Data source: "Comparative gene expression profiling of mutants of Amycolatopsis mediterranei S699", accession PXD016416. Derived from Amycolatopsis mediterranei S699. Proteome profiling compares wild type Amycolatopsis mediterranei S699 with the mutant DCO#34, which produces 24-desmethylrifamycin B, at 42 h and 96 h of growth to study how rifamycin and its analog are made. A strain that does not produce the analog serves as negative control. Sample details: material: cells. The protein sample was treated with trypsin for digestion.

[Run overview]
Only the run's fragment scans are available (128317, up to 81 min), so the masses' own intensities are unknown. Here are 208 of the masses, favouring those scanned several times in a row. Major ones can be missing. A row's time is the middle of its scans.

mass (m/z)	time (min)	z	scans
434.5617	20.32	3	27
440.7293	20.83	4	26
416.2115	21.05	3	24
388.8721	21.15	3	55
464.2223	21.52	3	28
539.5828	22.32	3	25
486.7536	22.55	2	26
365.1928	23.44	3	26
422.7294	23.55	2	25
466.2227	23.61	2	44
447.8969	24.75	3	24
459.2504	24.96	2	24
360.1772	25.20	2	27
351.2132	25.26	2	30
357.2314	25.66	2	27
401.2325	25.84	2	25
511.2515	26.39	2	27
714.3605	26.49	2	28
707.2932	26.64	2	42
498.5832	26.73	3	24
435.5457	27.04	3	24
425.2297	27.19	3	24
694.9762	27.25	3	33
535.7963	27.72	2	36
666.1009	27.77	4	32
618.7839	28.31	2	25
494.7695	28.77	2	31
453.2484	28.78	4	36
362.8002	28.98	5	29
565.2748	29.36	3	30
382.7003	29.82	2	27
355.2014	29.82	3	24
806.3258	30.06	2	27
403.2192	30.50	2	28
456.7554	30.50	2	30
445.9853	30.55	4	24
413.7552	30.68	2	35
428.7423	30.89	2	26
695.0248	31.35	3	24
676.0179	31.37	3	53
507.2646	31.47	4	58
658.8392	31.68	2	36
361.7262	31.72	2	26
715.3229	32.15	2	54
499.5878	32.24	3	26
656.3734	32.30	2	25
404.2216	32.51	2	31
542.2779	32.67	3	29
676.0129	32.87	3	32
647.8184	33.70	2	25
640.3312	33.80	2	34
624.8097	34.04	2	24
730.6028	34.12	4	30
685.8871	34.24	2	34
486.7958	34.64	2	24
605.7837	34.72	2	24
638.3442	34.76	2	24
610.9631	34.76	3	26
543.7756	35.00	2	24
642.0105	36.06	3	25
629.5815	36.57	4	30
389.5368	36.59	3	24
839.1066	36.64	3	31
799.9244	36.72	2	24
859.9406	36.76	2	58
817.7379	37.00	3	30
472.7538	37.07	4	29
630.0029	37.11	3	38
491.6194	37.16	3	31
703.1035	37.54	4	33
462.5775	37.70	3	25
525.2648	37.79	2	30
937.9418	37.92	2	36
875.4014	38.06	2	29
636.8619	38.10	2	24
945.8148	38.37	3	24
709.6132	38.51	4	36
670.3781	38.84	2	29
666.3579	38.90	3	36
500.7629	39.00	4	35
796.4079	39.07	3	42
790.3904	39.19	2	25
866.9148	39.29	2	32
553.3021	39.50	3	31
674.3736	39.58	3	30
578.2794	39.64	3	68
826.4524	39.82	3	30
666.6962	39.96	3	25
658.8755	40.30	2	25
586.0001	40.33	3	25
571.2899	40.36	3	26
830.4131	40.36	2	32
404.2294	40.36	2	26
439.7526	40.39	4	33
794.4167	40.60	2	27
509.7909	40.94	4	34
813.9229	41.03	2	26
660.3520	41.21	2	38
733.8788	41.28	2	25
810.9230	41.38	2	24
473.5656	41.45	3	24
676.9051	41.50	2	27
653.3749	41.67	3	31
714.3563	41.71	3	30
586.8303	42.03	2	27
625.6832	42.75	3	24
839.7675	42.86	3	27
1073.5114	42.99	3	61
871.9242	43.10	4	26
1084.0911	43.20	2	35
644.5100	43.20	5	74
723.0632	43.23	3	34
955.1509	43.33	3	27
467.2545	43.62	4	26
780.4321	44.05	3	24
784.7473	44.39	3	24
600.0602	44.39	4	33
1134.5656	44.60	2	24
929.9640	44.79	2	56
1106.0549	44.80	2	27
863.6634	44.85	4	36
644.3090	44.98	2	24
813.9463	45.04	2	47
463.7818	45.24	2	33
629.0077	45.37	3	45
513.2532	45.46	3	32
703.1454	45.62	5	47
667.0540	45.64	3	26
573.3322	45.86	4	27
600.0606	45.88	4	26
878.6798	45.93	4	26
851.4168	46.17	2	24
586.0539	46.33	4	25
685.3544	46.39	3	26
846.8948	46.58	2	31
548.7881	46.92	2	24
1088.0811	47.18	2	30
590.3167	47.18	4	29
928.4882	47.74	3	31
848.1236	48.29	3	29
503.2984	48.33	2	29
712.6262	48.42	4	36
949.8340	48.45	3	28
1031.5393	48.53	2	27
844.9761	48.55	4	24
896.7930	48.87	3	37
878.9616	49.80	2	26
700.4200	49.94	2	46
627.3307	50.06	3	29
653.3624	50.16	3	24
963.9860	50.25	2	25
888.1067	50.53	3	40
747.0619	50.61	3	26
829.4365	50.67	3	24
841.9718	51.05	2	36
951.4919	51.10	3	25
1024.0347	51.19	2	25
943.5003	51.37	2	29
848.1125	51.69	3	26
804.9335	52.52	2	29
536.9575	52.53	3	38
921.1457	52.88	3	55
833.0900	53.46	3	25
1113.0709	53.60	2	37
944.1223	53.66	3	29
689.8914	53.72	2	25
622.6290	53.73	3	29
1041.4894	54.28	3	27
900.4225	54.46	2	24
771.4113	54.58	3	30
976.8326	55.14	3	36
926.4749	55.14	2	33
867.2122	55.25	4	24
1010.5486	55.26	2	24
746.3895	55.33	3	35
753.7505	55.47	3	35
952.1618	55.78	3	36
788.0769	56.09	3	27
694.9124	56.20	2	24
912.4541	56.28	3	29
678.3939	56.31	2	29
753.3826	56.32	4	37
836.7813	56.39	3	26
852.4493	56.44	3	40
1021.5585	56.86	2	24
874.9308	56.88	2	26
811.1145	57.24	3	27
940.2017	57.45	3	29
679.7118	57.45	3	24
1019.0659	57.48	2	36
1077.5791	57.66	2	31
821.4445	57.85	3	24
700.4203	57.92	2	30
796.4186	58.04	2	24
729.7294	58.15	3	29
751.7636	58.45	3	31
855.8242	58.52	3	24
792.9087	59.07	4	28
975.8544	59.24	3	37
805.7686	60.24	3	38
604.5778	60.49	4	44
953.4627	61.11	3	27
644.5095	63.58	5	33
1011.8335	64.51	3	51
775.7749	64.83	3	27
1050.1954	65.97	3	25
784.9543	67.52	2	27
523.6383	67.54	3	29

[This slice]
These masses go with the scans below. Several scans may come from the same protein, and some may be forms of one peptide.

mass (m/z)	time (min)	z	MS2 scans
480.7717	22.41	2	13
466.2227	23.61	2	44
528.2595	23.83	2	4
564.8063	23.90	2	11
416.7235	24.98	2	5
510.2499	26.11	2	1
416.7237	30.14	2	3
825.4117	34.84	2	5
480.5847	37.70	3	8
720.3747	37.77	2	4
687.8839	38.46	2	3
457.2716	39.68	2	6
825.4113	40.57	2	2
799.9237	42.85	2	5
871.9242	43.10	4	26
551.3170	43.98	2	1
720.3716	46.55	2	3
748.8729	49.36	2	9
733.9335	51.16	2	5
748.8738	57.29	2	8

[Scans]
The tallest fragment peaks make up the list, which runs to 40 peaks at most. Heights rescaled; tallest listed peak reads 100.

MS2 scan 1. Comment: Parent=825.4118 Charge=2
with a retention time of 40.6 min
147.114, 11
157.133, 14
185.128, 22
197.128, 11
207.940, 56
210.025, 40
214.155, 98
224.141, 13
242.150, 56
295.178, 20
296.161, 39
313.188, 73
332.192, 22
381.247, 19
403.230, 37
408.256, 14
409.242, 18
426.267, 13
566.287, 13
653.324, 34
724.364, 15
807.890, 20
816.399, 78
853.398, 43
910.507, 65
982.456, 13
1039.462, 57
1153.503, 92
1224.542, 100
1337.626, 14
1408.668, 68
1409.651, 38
Hits:
  QIALANGEEASYAGGAK: 99%
Protein: D-alanyl-D-alanine carboxypeptidase (RAM_44925, A0A9R0P749)
Ion assignments: {"y1": 147.114, "int IA-28": 157.133, "int IA": 185.128, "a2": 214.155, "b2-18": 224.141, "b2": 242.150, "b3-18": 295.178, "b3-17": 296.161, "b3": 313.188, "y4": 332.192, "y5": 403.230, "b4-18": 408.256, "b4-17": 409.242, "b4": 426.267, "y6": 566.287, "y7": 653.324, "y8": 724.364, "precursor-18^2+": 816.399, "y9": 853.398, "y10": 982.456, "y11": 1039.462, "y12": 1153.503, "y13": 1224.542, "y14": 1337.626, "y15": 1408.668}

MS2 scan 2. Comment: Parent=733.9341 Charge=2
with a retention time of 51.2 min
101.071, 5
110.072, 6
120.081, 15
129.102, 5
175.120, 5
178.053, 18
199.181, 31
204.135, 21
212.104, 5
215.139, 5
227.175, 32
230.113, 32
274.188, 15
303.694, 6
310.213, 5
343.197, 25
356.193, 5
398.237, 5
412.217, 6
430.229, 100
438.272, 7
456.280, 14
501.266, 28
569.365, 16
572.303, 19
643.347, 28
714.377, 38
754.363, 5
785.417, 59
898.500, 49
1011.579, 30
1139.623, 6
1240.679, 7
Hits:
  LLTQLLAAAAAPEGK: 99%
Protein: D-alanyl-D-alanine carboxypeptidase (RAM_44925, A0A9R0P749)
Ion assignments: {"imm Q": 101.071, "y1-18": 129.102, "a2": 199.181, "y2": 204.135, "int TQ-18": 212.104, "int LT": 215.139, "b2": 227.175, "int TQ": 230.113, "b3-18": 310.213, "int LTQ": 343.197, "y4-18": 412.217, "y4": 430.229, "b4-18": 438.272, "b4": 456.280, "y5": 501.266, "b5": 569.365, "y6": 572.303, "y7": 643.347, "y8": 714.377, "y9": 785.417, "y10": 898.500, "y11": 1011.579, "y13": 1240.679}

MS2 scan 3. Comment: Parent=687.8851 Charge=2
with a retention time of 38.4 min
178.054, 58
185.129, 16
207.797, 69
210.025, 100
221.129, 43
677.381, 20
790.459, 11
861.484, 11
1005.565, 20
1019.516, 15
Hits:
  IANAGSALASTIASK: 90%
Protein: D-alanyl-D-alanine carboxypeptidase (RAM_44925, A0A9R0P749)
Ion assignments: {"b2": 185.129, "y7": 677.381, "y8": 790.459, "y11": 1005.565}

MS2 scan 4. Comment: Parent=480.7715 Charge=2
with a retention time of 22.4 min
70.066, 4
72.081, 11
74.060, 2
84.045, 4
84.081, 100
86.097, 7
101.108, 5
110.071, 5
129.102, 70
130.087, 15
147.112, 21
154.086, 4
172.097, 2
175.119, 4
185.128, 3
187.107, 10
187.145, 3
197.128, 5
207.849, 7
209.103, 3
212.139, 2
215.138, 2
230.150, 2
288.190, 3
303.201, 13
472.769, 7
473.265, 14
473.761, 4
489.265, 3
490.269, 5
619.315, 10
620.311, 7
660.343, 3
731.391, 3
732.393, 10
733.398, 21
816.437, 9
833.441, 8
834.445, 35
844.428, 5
Hits:
  KTLEADGVK: 99%
Protein: Transketolase (RAM_14275, A0A9R0NVE1)
Ion assignments: {"imm V": 72.081, "imm T": 74.060, "imm E-18": 84.045, "imm K-17": 84.081, "imm L/I": 86.097, "a1": 101.108, "y1-18": 129.102, "y1-17": 130.087, "y1": 147.112, "b2-18": 212.139, "b2": 230.150, "y3": 303.201, "y5": 489.265, "y7": 731.391}

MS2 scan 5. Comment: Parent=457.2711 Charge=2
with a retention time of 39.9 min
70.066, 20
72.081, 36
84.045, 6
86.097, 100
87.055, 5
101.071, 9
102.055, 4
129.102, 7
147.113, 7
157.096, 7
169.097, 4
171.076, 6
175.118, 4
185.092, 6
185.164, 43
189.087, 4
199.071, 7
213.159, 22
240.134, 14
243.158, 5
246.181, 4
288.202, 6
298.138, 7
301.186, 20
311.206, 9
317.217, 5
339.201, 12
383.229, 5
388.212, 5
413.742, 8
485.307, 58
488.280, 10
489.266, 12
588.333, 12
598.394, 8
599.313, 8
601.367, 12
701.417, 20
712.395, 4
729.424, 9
Hits:
  ESVIPAAVK: 99%
Protein: Transketolase (RAM_14275, A0A9R0NVE1)
Ion assignments: {"imm P": 70.066, "imm V": 72.081, "imm E-18": 84.045, "imm L/I": 86.097, "a1": 102.055, "y1-18": 129.102, "y1": 147.113, "int PA": 169.097, "a2": 189.087, "b2-18": 199.071, "int PAA": 240.134, "y5^2+": 243.158, "y2": 246.181, "b3-18": 298.138, "y3": 317.217, "int PAAV": 339.201, "y5": 485.307, "y6": 598.394}
Apparently also in the isolation window: LVIVTSPGK, 2+, precursor 457.29. Ions: b2 213.159, y3 301.186, y5 489.266, y6 588.333, y7 701.417

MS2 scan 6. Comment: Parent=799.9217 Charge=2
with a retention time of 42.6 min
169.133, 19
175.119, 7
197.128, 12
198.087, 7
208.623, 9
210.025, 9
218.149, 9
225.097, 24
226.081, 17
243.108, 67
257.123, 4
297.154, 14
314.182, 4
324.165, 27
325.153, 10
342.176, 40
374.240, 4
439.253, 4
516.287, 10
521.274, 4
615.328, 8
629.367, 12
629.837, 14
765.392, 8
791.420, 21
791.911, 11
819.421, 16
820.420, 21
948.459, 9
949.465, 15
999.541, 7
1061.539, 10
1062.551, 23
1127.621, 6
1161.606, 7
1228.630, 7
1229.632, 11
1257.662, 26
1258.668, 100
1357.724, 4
Hits:
  QNVPVLEGTSAEGVAK: 90%
Protein: Transketolase (RAM_14275, A0A9R0NVE1)
Ion assignments: {"int VP-28": 169.133, "int VP": 197.128, "y2": 218.149, "b2-18": 225.097, "b2-17": 226.081, "b2": 243.108, "a3": 314.182, "b3-18": 324.165, "b3-17": 325.153, "b3": 342.176, "y4": 374.240, "int PVLE": 439.253, "b5-17": 521.274, "y9": 819.421, "b8-17": 820.420, "y10": 948.459, "y11": 1061.539, "y13": 1257.662}

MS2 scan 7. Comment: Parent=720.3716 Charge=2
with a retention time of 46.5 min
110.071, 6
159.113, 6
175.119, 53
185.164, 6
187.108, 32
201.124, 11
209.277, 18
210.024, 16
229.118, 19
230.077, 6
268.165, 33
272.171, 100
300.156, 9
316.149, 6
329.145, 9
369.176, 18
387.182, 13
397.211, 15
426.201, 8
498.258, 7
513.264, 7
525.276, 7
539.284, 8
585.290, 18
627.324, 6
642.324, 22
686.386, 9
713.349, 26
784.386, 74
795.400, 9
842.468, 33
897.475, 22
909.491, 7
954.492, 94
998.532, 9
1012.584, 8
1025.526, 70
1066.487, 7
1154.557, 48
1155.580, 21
Hits:
  VSVEAGIAQSWHR: 99%
Protein: Transketolase (RAM_14275, A0A9R0NVE1)
Ion assignments: {"imm H": 110.071, "a2": 159.113, "y1": 175.119, "b2": 187.108, "int VE-28": 201.124, "int VE": 229.118, "b3-18": 268.165, "int VEA": 300.156, "int SVE": 316.149, "b4-18": 397.211, "y3": 498.258, "y9^2+": 513.264, "y4": 585.290, "y11^2+": 627.324, "y5": 713.349, "y6": 784.386, "y7": 897.475, "y8": 954.492, "y9": 1025.526}

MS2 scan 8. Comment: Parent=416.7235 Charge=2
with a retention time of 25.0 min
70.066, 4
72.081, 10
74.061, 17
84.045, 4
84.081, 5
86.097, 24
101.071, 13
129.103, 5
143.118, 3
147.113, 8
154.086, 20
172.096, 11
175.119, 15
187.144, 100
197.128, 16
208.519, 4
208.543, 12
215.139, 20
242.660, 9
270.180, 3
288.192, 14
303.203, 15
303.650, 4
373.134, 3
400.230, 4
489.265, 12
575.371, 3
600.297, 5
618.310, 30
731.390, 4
Relative to scan 4, this peptide measures about 128.10 Da lighter. Recurring here: scan 4's y1, y3, y5 and y7.
Hits:
  TLEADGVK: 99%
Protein: Transketolase (RAM_14275, A0A9R0NVE1)
Ion assignments: {"imm V": 72.081, "a1": 74.061, "imm E-18": 84.045, "imm K-17": 84.081, "imm L/I": 86.097, "y1-18": 129.103, "y1": 147.113, "a2": 187.144, "b2-18": 197.128, "b2": 215.139, "y3": 303.203, "int EADG": 373.134, "y5": 489.265, "y6-18": 600.297, "y6": 618.310, "y7": 731.390}

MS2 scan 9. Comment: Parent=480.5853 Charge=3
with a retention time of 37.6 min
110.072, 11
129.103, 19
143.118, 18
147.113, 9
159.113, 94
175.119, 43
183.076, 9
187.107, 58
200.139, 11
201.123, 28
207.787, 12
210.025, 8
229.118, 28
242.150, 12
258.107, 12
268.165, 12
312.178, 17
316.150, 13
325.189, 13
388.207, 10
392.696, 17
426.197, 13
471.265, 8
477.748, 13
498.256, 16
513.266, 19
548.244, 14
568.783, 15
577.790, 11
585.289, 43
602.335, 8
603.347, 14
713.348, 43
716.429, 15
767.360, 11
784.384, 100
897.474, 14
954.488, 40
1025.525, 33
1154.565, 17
Same neutral mass as scan 7, at another charge, but 9 min earlier. Recurring here: that scan's y3, y4, y5, y6, y7, y8, y9 and y9^2+.
Hits:
  VSVEAGIAQSWHR: 99%
Protein: Transketolase (RAM_14275, A0A9R0NVE1)
Ion assignments: {"imm H": 110.072, "a2": 159.113, "y1": 175.119, "b2": 187.107, "int VE-28": 201.123, "int VE": 229.118, "int AGI": 242.150, "int EAG": 258.107, "b3-18": 268.165, "y2": 312.178, "int SVE": 316.150, "y6^2+": 392.696, "y8^2+": 477.748, "y3": 498.256, "y9^2+": 513.266, "y10-18^2+": 568.783, "y10^2+": 577.790, "y4": 585.289, "y5": 713.348, "y6-17": 767.360, "y6": 784.384, "y7": 897.474, "y8": 954.488, "y9": 1025.525, "y10": 1154.565}

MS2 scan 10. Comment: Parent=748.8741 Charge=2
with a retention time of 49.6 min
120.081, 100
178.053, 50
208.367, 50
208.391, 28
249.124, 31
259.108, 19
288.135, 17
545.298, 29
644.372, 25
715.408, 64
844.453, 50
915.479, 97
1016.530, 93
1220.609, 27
Hits:
  EFGFTAEAVVEAAR: 99%
Protein: Transketolase (RAM_14275, A0A9R0NVE1)
Ion assignments: {"imm F": 120.081, "a2": 249.124, "b2-18": 259.108, "y5": 545.298, "y6": 644.372, "y7": 715.408, "y8": 844.453, "y9": 915.479, "y10": 1016.530, "y12": 1220.609}

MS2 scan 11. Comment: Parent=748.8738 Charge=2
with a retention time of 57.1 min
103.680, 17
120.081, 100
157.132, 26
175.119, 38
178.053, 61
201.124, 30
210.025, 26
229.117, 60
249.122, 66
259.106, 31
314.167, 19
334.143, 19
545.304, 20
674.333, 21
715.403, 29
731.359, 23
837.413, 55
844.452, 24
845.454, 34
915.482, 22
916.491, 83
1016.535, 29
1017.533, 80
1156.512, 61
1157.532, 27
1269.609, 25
Same precursor as scan 10, but 8 min later. Shared peaks include scan 10's y5, y7, y8, y9 and y10.
Hits:
  EFGFTAEAVVEAAR: 99%
Protein: Transketolase (RAM_14275, A0A9R0NVE1)
Ion assignments: {"imm F": 120.081, "y1": 175.119, "a2": 249.122, "b2-18": 259.106, "b3": 334.143, "y5": 545.304, "y7": 715.403, "y8": 844.452, "y9": 915.482, "y10": 1016.535}

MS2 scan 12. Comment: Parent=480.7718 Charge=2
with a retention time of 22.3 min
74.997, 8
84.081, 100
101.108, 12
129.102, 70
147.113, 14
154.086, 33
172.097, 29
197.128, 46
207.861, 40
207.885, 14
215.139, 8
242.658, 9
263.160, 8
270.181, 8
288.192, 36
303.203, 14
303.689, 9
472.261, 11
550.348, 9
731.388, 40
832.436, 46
The same precursor as scan 4 and at about the same time. Recurring here: that scan's y1, y3 and y7.
Hits:
  KTLEADGVK: 99%
Protein: Transketolase (RAM_14275, A0A9R0NVE1)
Ion assignments: {"imm K-17": 84.081, "a1": 101.108, "y1-18": 129.102, "y1": 147.113, "b5-18^2+": 263.160, "y3": 303.203, "precursor-17^2+": 472.261, "y7": 731.388, "y8": 832.436}

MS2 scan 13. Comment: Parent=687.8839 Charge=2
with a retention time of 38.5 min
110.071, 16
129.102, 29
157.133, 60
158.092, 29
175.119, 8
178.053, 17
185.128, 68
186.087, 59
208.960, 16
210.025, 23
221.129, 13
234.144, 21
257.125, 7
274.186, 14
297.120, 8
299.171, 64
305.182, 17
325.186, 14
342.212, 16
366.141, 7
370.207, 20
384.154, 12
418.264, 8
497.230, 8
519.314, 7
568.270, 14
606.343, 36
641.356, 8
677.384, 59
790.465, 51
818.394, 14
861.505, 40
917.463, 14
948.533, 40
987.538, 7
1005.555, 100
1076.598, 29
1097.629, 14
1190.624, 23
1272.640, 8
Same precursor as scan 3 and at about the same time. Shared peaks include that scan's b2, y7, y8 and y11.
Hits:
  IANAGSALASTIASK: 99%
Protein: D-alanyl-D-alanine carboxypeptidase (RAM_44925, A0A9R0P749)
Ion assignments: {"y1-18": 129.102, "a2": 157.133, "int AN-28": 158.092, "b2": 185.128, "int AN": 186.087, "y2": 234.144, "int ANA": 257.125, "b3": 299.171, "y3": 305.182, "a4": 342.212, "b4": 370.207, "y4": 418.264, "b6-17": 497.230, "y5": 519.314, "b7-17": 568.270, "y6": 606.343, "y7": 677.384, "y8": 790.465, "y9": 861.505, "y10": 948.533, "y11-18": 987.538, "y11": 1005.555, "y12": 1076.598, "y13": 1190.624}

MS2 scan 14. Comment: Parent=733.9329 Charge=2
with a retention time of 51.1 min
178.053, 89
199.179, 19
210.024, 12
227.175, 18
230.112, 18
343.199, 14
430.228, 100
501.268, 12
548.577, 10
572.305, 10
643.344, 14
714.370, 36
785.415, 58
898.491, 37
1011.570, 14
Same precursor as scan 2 and at about the same time. Recurring here: scan 2's y4, y5, y6, y7, y8, y9, y10 and y11.
Hits:
  LLTQLLAAAAAPEGK: 99%
Protein: D-alanyl-D-alanine carboxypeptidase (RAM_44925, A0A9R0P749)
Ion assignments: {"a2": 199.179, "b2": 227.175, "int TQ": 230.112, "int LTQ": 343.199, "y4": 430.228, "y5": 501.268, "y6": 572.305, "y7": 643.344, "y8": 714.370, "y9": 785.415, "y10": 898.491, "y11": 1011.570}

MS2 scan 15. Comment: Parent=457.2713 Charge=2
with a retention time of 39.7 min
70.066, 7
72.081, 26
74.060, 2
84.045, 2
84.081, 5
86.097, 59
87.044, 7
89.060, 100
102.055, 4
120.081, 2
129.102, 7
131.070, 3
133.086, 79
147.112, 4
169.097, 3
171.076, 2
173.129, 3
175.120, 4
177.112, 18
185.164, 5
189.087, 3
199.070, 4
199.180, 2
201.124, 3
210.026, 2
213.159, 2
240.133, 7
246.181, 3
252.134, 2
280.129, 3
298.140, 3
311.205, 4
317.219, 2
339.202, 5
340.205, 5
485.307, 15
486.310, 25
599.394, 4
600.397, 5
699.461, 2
Same precursor as scan 5 and at about the same time. The peaks in common include scan 5's y1, y2, y3 and y5.
Hits:
  ESVIPAAVK: 99%
Protein: Transketolase (RAM_14275, A0A9R0NVE1)
Ion assignments: {"imm P": 70.066, "imm V": 72.081, "imm E-18": 84.045, "imm K-17": 84.081, "imm L/I": 86.097, "a1": 102.055, "y1-18": 129.102, "y1": 147.112, "a2": 189.087, "b2-18": 199.070, "int PAA": 240.133, "y2": 246.181, "b3-18": 298.140, "y3": 317.219, "int PAAV": 339.202, "y5": 485.307}

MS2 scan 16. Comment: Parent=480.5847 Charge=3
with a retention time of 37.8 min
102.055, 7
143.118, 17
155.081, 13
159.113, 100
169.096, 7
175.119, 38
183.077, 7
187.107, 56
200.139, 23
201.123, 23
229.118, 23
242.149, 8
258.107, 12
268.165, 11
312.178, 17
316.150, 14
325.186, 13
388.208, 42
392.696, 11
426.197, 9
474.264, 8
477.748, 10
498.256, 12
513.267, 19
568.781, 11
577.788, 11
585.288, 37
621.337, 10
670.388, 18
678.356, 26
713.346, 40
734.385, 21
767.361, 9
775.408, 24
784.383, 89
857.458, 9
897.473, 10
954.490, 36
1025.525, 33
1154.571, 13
The same precursor as scan 9 and at about the same time. Shared peaks include scan 9's y6^2+, y7, y8, y8^2+, y9, y9^2+, y10 and y10^2+.
Hits:
  VSVEAGIAQSWHR: 99%
Protein: Transketolase (RAM_14275, A0A9R0NVE1)
Ion assignments: {"imm E": 102.055, "a2": 159.113, "b2-18": 169.096, "y1": 175.119, "b2": 187.107, "int VE-28": 201.123, "int VE": 229.118, "int AGI": 242.149, "int EAG": 258.107, "b3-18": 268.165, "y2": 312.178, "int SVE": 316.150, "y6^2+": 392.696, "y8^2+": 477.748, "y3": 498.256, "y9^2+": 513.267, "y10-18^2+": 568.781, "y10^2+": 577.788, "y4": 585.288, "y5": 713.346, "y6-17": 767.361, "y6": 784.383, "y7": 897.473, "y8": 954.490, "y9": 1025.525, "y10": 1154.571}

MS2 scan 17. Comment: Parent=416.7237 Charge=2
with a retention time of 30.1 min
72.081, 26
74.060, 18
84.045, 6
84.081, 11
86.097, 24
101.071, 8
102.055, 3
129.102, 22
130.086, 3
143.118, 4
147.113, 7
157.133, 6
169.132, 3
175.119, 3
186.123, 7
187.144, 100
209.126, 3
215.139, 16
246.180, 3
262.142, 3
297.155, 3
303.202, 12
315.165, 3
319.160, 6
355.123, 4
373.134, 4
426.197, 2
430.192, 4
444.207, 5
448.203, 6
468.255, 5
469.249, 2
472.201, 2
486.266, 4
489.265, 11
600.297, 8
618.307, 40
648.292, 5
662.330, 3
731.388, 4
The same precursor as scan 8, but 5 min later. The peaks in common include scan 8's b2, y1, y3, y5, y6 and y7.
Hits:
  TLEADGVK: 99%
Protein: Transketolase (RAM_14275, A0A9R0NVE1)
Ion assignments: {"imm V": 72.081, "a1": 74.060, "imm E-18": 84.045, "imm K-17": 84.081, "imm L/I": 86.097, "imm E": 102.055, "y1-18": 129.102, "y1-17": 130.086, "y1": 147.113, "a2": 187.144, "b2": 215.139, "y2": 246.180, "y3": 303.202, "int EADG": 373.134, "y5": 489.265, "y6-18": 600.297, "y6": 618.307, "y7": 731.388}

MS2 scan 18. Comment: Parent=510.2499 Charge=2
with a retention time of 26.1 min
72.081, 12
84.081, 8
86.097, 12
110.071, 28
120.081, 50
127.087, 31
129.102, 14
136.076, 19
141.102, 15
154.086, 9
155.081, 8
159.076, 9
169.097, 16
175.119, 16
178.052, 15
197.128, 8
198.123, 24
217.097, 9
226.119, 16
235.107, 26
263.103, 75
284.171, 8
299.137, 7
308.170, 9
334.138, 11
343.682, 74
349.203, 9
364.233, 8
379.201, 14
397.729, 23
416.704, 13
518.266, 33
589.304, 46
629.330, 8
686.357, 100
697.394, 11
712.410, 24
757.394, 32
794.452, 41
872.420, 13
Hits:
  FDAPASQAGR: 99%
Protein: D-alanyl-D-alanine carboxypeptidase (RAM_44925, A0A9R0P749)
Ion assignments: {"imm F": 120.081, "int AP-28": 141.102, "int AS": 159.076, "int AP": 169.097, "y1": 175.119, "a2": 235.107, "b2": 263.103, "b3": 334.138, "y7^2+": 343.682, "y8^2+": 379.201, "y5": 518.266, "y6": 589.304, "y7": 686.357, "y8": 757.394, "y9": 872.420}

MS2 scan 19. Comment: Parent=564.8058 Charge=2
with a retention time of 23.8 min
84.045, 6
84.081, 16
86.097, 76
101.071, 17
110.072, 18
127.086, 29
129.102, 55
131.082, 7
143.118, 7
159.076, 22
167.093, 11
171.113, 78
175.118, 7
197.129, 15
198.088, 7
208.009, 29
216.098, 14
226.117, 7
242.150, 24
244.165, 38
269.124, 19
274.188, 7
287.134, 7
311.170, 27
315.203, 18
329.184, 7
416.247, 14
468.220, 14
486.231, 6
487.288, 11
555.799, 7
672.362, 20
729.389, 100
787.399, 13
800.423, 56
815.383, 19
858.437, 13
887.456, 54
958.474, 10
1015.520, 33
Hits:
  LGASAGGQATAPK: 99%
Protein: D-alanyl-D-alanine carboxypeptidase (RAM_44925, A0A9R0P749)
Ion assignments: {"imm Q-17": 84.045, "imm K-17": 84.081, "imm L/I": 86.097, "imm Q": 101.071, "y1-18": 129.102, "int AS-28": 131.082, "a2": 143.118, "int AS": 159.076, "b2": 171.113, "int GAS-18": 198.088, "int GAS": 216.098, "b3": 242.150, "y2": 244.165, "int GASA": 287.134, "b4-18": 311.170, "y3": 315.203, "b4": 329.184, "y4": 416.247, "y5": 487.288, "precursor-18^2+": 555.799, "y7": 672.362, "y8": 729.389, "y9": 800.423, "y10": 887.456, "y12": 1015.520}

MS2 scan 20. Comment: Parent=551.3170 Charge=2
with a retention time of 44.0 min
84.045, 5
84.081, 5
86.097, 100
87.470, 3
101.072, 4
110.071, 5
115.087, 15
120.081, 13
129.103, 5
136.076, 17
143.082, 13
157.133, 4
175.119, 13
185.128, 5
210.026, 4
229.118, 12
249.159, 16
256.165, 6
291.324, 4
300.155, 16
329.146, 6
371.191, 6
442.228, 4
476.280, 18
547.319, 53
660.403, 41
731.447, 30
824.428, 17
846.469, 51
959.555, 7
Hits:
  AALDALATSLR: 99%
Protein: D-alanyl-D-alanine carboxypeptidase (RAM_44925, A0A9R0P749)
Ion assignments: {"imm L/I": 86.097, "a2": 115.087, "b2": 143.082, "int AL-28": 157.133, "y1": 175.119, "int AL": 185.128, "int LD": 229.118, "b3": 256.165, "int ALD": 300.155, "b4": 371.191, "b5": 442.228, "y4": 476.280, "y5": 547.319, "y6": 660.403, "y7": 731.447, "y8": 846.469, "y9": 959.555}

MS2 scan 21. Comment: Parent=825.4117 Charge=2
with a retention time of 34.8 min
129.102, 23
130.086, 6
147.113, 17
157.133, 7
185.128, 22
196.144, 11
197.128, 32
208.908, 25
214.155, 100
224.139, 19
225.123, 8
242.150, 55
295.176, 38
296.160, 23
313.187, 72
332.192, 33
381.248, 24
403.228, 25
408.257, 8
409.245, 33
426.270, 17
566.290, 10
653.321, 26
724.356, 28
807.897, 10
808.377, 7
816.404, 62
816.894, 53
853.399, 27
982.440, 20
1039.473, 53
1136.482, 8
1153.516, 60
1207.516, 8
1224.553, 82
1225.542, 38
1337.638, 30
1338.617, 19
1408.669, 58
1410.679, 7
Same precursor as scan 1, but 6 min earlier. The peaks in common include that scan's y8, y9, y10, y11, y12, y13, y14 and y15.
Hits:
  QIALANGEEASYAGGAK: 99%
Protein: D-alanyl-D-alanine carboxypeptidase (RAM_44925, A0A9R0P749)
Ion assignments: {"y1-18": 129.102, "y1-17": 130.086, "y1": 147.113, "int IA-28": 157.133, "int IA": 185.128, "a2": 214.155, "b2-18": 224.139, "b2-17": 225.123, "b2": 242.150, "b3-18": 295.176, "b3-17": 296.160, "b3": 313.187, "y4": 332.192, "y5": 403.228, "b4-18": 408.257, "b4-17": 409.245, "b4": 426.270, "y6": 566.290, "y7": 653.321, "y8": 724.356, "precursor-18^2+": 816.404, "precursor-17^2+": 816.894, "y9": 853.399, "y10": 982.440, "y11": 1039.473, "y12-17": 1136.482, "y12": 1153.516, "y13-17": 1207.516, "y13": 1224.553, "y14": 1337.638, "y15": 1408.669}

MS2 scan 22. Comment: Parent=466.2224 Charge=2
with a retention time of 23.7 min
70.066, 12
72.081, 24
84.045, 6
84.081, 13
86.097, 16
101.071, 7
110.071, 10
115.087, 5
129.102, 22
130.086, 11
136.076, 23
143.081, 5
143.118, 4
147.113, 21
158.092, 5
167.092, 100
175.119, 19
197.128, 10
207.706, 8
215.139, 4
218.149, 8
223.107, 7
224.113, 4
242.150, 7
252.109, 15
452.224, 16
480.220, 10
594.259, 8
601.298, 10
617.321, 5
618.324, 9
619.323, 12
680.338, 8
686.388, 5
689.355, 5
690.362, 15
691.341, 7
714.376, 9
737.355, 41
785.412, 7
Hits: no peptide assigned

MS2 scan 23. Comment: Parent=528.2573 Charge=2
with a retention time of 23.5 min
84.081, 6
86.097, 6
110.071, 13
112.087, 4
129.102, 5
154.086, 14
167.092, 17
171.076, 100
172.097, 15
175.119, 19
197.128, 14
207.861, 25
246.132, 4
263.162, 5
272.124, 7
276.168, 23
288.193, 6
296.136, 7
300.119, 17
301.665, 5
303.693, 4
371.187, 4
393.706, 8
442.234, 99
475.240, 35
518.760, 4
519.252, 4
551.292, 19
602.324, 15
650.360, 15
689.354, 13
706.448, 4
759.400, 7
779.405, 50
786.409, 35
Hits:
  GDPPSPSAATR: 90%
Protein: D-alanyl-D-alanine carboxypeptidase (RAM_44925, A0A9R0P749)
Ion assignments: {"imm R-17": 112.087, "y1": 175.119, "int SPS": 272.124, "y2": 276.168, "y6^2+": 301.665, "y8^2+": 393.706, "y9^2+": 442.234, "precursor-18^2+": 519.252, "y6": 602.324, "y7": 689.354, "y8": 786.409}

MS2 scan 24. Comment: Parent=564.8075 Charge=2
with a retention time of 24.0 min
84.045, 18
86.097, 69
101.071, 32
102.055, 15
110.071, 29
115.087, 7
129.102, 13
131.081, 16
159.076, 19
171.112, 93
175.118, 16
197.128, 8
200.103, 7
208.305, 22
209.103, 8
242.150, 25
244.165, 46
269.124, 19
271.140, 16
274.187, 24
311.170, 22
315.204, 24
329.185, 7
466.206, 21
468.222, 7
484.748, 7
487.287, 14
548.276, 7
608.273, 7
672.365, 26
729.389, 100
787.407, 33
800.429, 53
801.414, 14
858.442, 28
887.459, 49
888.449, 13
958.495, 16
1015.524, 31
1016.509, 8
The same precursor as scan 19 and at about the same time. Shared peaks include scan 19's y2, y3, y5, y7, y8, y9, y10 and y12.
Hits:
  LGASAGGQATAPK: 90%
Protein: D-alanyl-D-alanine carboxypeptidase (RAM_44925, A0A9R0P749)
Ion assignments: {"imm Q-17": 84.045, "imm L/I": 86.097, "imm Q": 101.071, "y1-18": 129.102, "int AS-28": 131.081, "int AS": 159.076, "b2": 171.112, "int QA": 200.103, "b3": 242.150, "y2": 244.165, "b4-18": 311.170, "y3": 315.204, "b4": 329.185, "y5": 487.287, "y7": 672.365, "y8": 729.389, "y9": 800.429, "y10": 887.459, "y11": 958.495, "y12": 1015.524}

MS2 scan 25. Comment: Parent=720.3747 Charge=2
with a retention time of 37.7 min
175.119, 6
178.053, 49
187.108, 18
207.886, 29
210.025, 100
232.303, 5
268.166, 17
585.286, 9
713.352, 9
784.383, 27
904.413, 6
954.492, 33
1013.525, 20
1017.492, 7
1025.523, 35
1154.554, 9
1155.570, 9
Same neutral mass as scan 9, at another charge and at about the same time. Recurring here: that scan's b2, y1, y4, y5, y6, y8, y9 and y10.
Hits:
  VSVEAGIAQSWHR: 99%
Protein: Transketolase (RAM_14275, A0A9R0NVE1)
Ion assignments: {"y1": 175.119, "b2": 187.108, "b3-18": 268.166, "y4": 585.286, "y5": 713.352, "y6": 784.383, "y8": 954.492, "y9": 1025.523, "y10": 1154.554}

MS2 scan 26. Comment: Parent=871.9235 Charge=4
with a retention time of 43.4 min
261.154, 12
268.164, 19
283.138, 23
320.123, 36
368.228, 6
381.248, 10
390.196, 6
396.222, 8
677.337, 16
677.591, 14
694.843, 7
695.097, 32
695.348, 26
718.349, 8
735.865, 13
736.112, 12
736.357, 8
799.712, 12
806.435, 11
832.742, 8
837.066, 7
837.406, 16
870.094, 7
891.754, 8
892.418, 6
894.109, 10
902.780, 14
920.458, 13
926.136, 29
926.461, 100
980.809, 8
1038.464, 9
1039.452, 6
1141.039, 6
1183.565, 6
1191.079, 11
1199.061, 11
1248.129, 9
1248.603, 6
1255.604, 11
Hits: no confident match

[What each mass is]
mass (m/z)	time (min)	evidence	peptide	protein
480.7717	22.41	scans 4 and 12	KTLEADGVK	Transketolase (A0A9R0NVE1)
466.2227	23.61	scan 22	unknown	-
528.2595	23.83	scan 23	GDPPSPSAATR	D-alanyl-D-alanine carboxypeptidase (A0A9R0P749)
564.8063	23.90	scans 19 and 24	LGASAGGQATAPK	D-alanyl-D-alanine carboxypeptidase (A0A9R0P749)
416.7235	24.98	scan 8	TLEADGVK	Transketolase (A0A9R0NVE1)
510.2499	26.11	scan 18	FDAPASQAGR	D-alanyl-D-alanine carboxypeptidase (A0A9R0P749)
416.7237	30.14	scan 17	TLEADGVK	Transketolase (A0A9R0NVE1)
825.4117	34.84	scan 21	QIALANGEEASYAGGAK	D-alanyl-D-alanine carboxypeptidase (A0A9R0P749)
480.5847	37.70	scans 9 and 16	VSVEAGIAQSWHR	Transketolase (A0A9R0NVE1)
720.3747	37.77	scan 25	VSVEAGIAQSWHR	Transketolase (A0A9R0NVE1)
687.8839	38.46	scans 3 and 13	IANAGSALASTIASK	D-alanyl-D-alanine carboxypeptidase (A0A9R0P749)
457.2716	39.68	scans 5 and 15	ESVIPAAVK	Transketolase (A0A9R0NVE1)
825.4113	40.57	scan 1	QIALANGEEASYAGGAK	D-alanyl-D-alanine carboxypeptidase (A0A9R0P749)
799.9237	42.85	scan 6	QNVPVLEGTSAEGVAK	Transketolase (A0A9R0NVE1)
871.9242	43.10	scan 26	unknown	-
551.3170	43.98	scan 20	AALDALATSLR	D-alanyl-D-alanine carboxypeptidase (A0A9R0P749)
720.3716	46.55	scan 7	VSVEAGIAQSWHR	Transketolase (A0A9R0NVE1)
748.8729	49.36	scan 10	EFGFTAEAVVEAAR	Transketolase (A0A9R0NVE1)
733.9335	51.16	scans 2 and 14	LLTQLLAAAAAPEGK	D-alanyl-D-alanine carboxypeptidase (A0A9R0P749)
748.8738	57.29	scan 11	EFGFTAEAVVEAAR	Transketolase (A0A9R0NVE1)

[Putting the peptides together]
- Scans 1, 2, 3, 13, 14, 18, 19, 20, 21, 23 and 24: 7 peptides of D-alanyl-D-alanine carboxypeptidase (RAM_44925, A0A9R0P749). These scans cover residues 394-404, 590-617, 652-668, 702-716, 744-753 and 797-807 of its 812 residues.
- Scans 4, 5, 6, 7, 8, 9, 10, 11, 12, 15, 16, 17 and 25: 6 peptides of Transketolase (RAM_14275, A0A9R0NVE1). These scans cover residues 554-569, 600-608, 629-637, 640-652 and 678-691 of its 700 residues.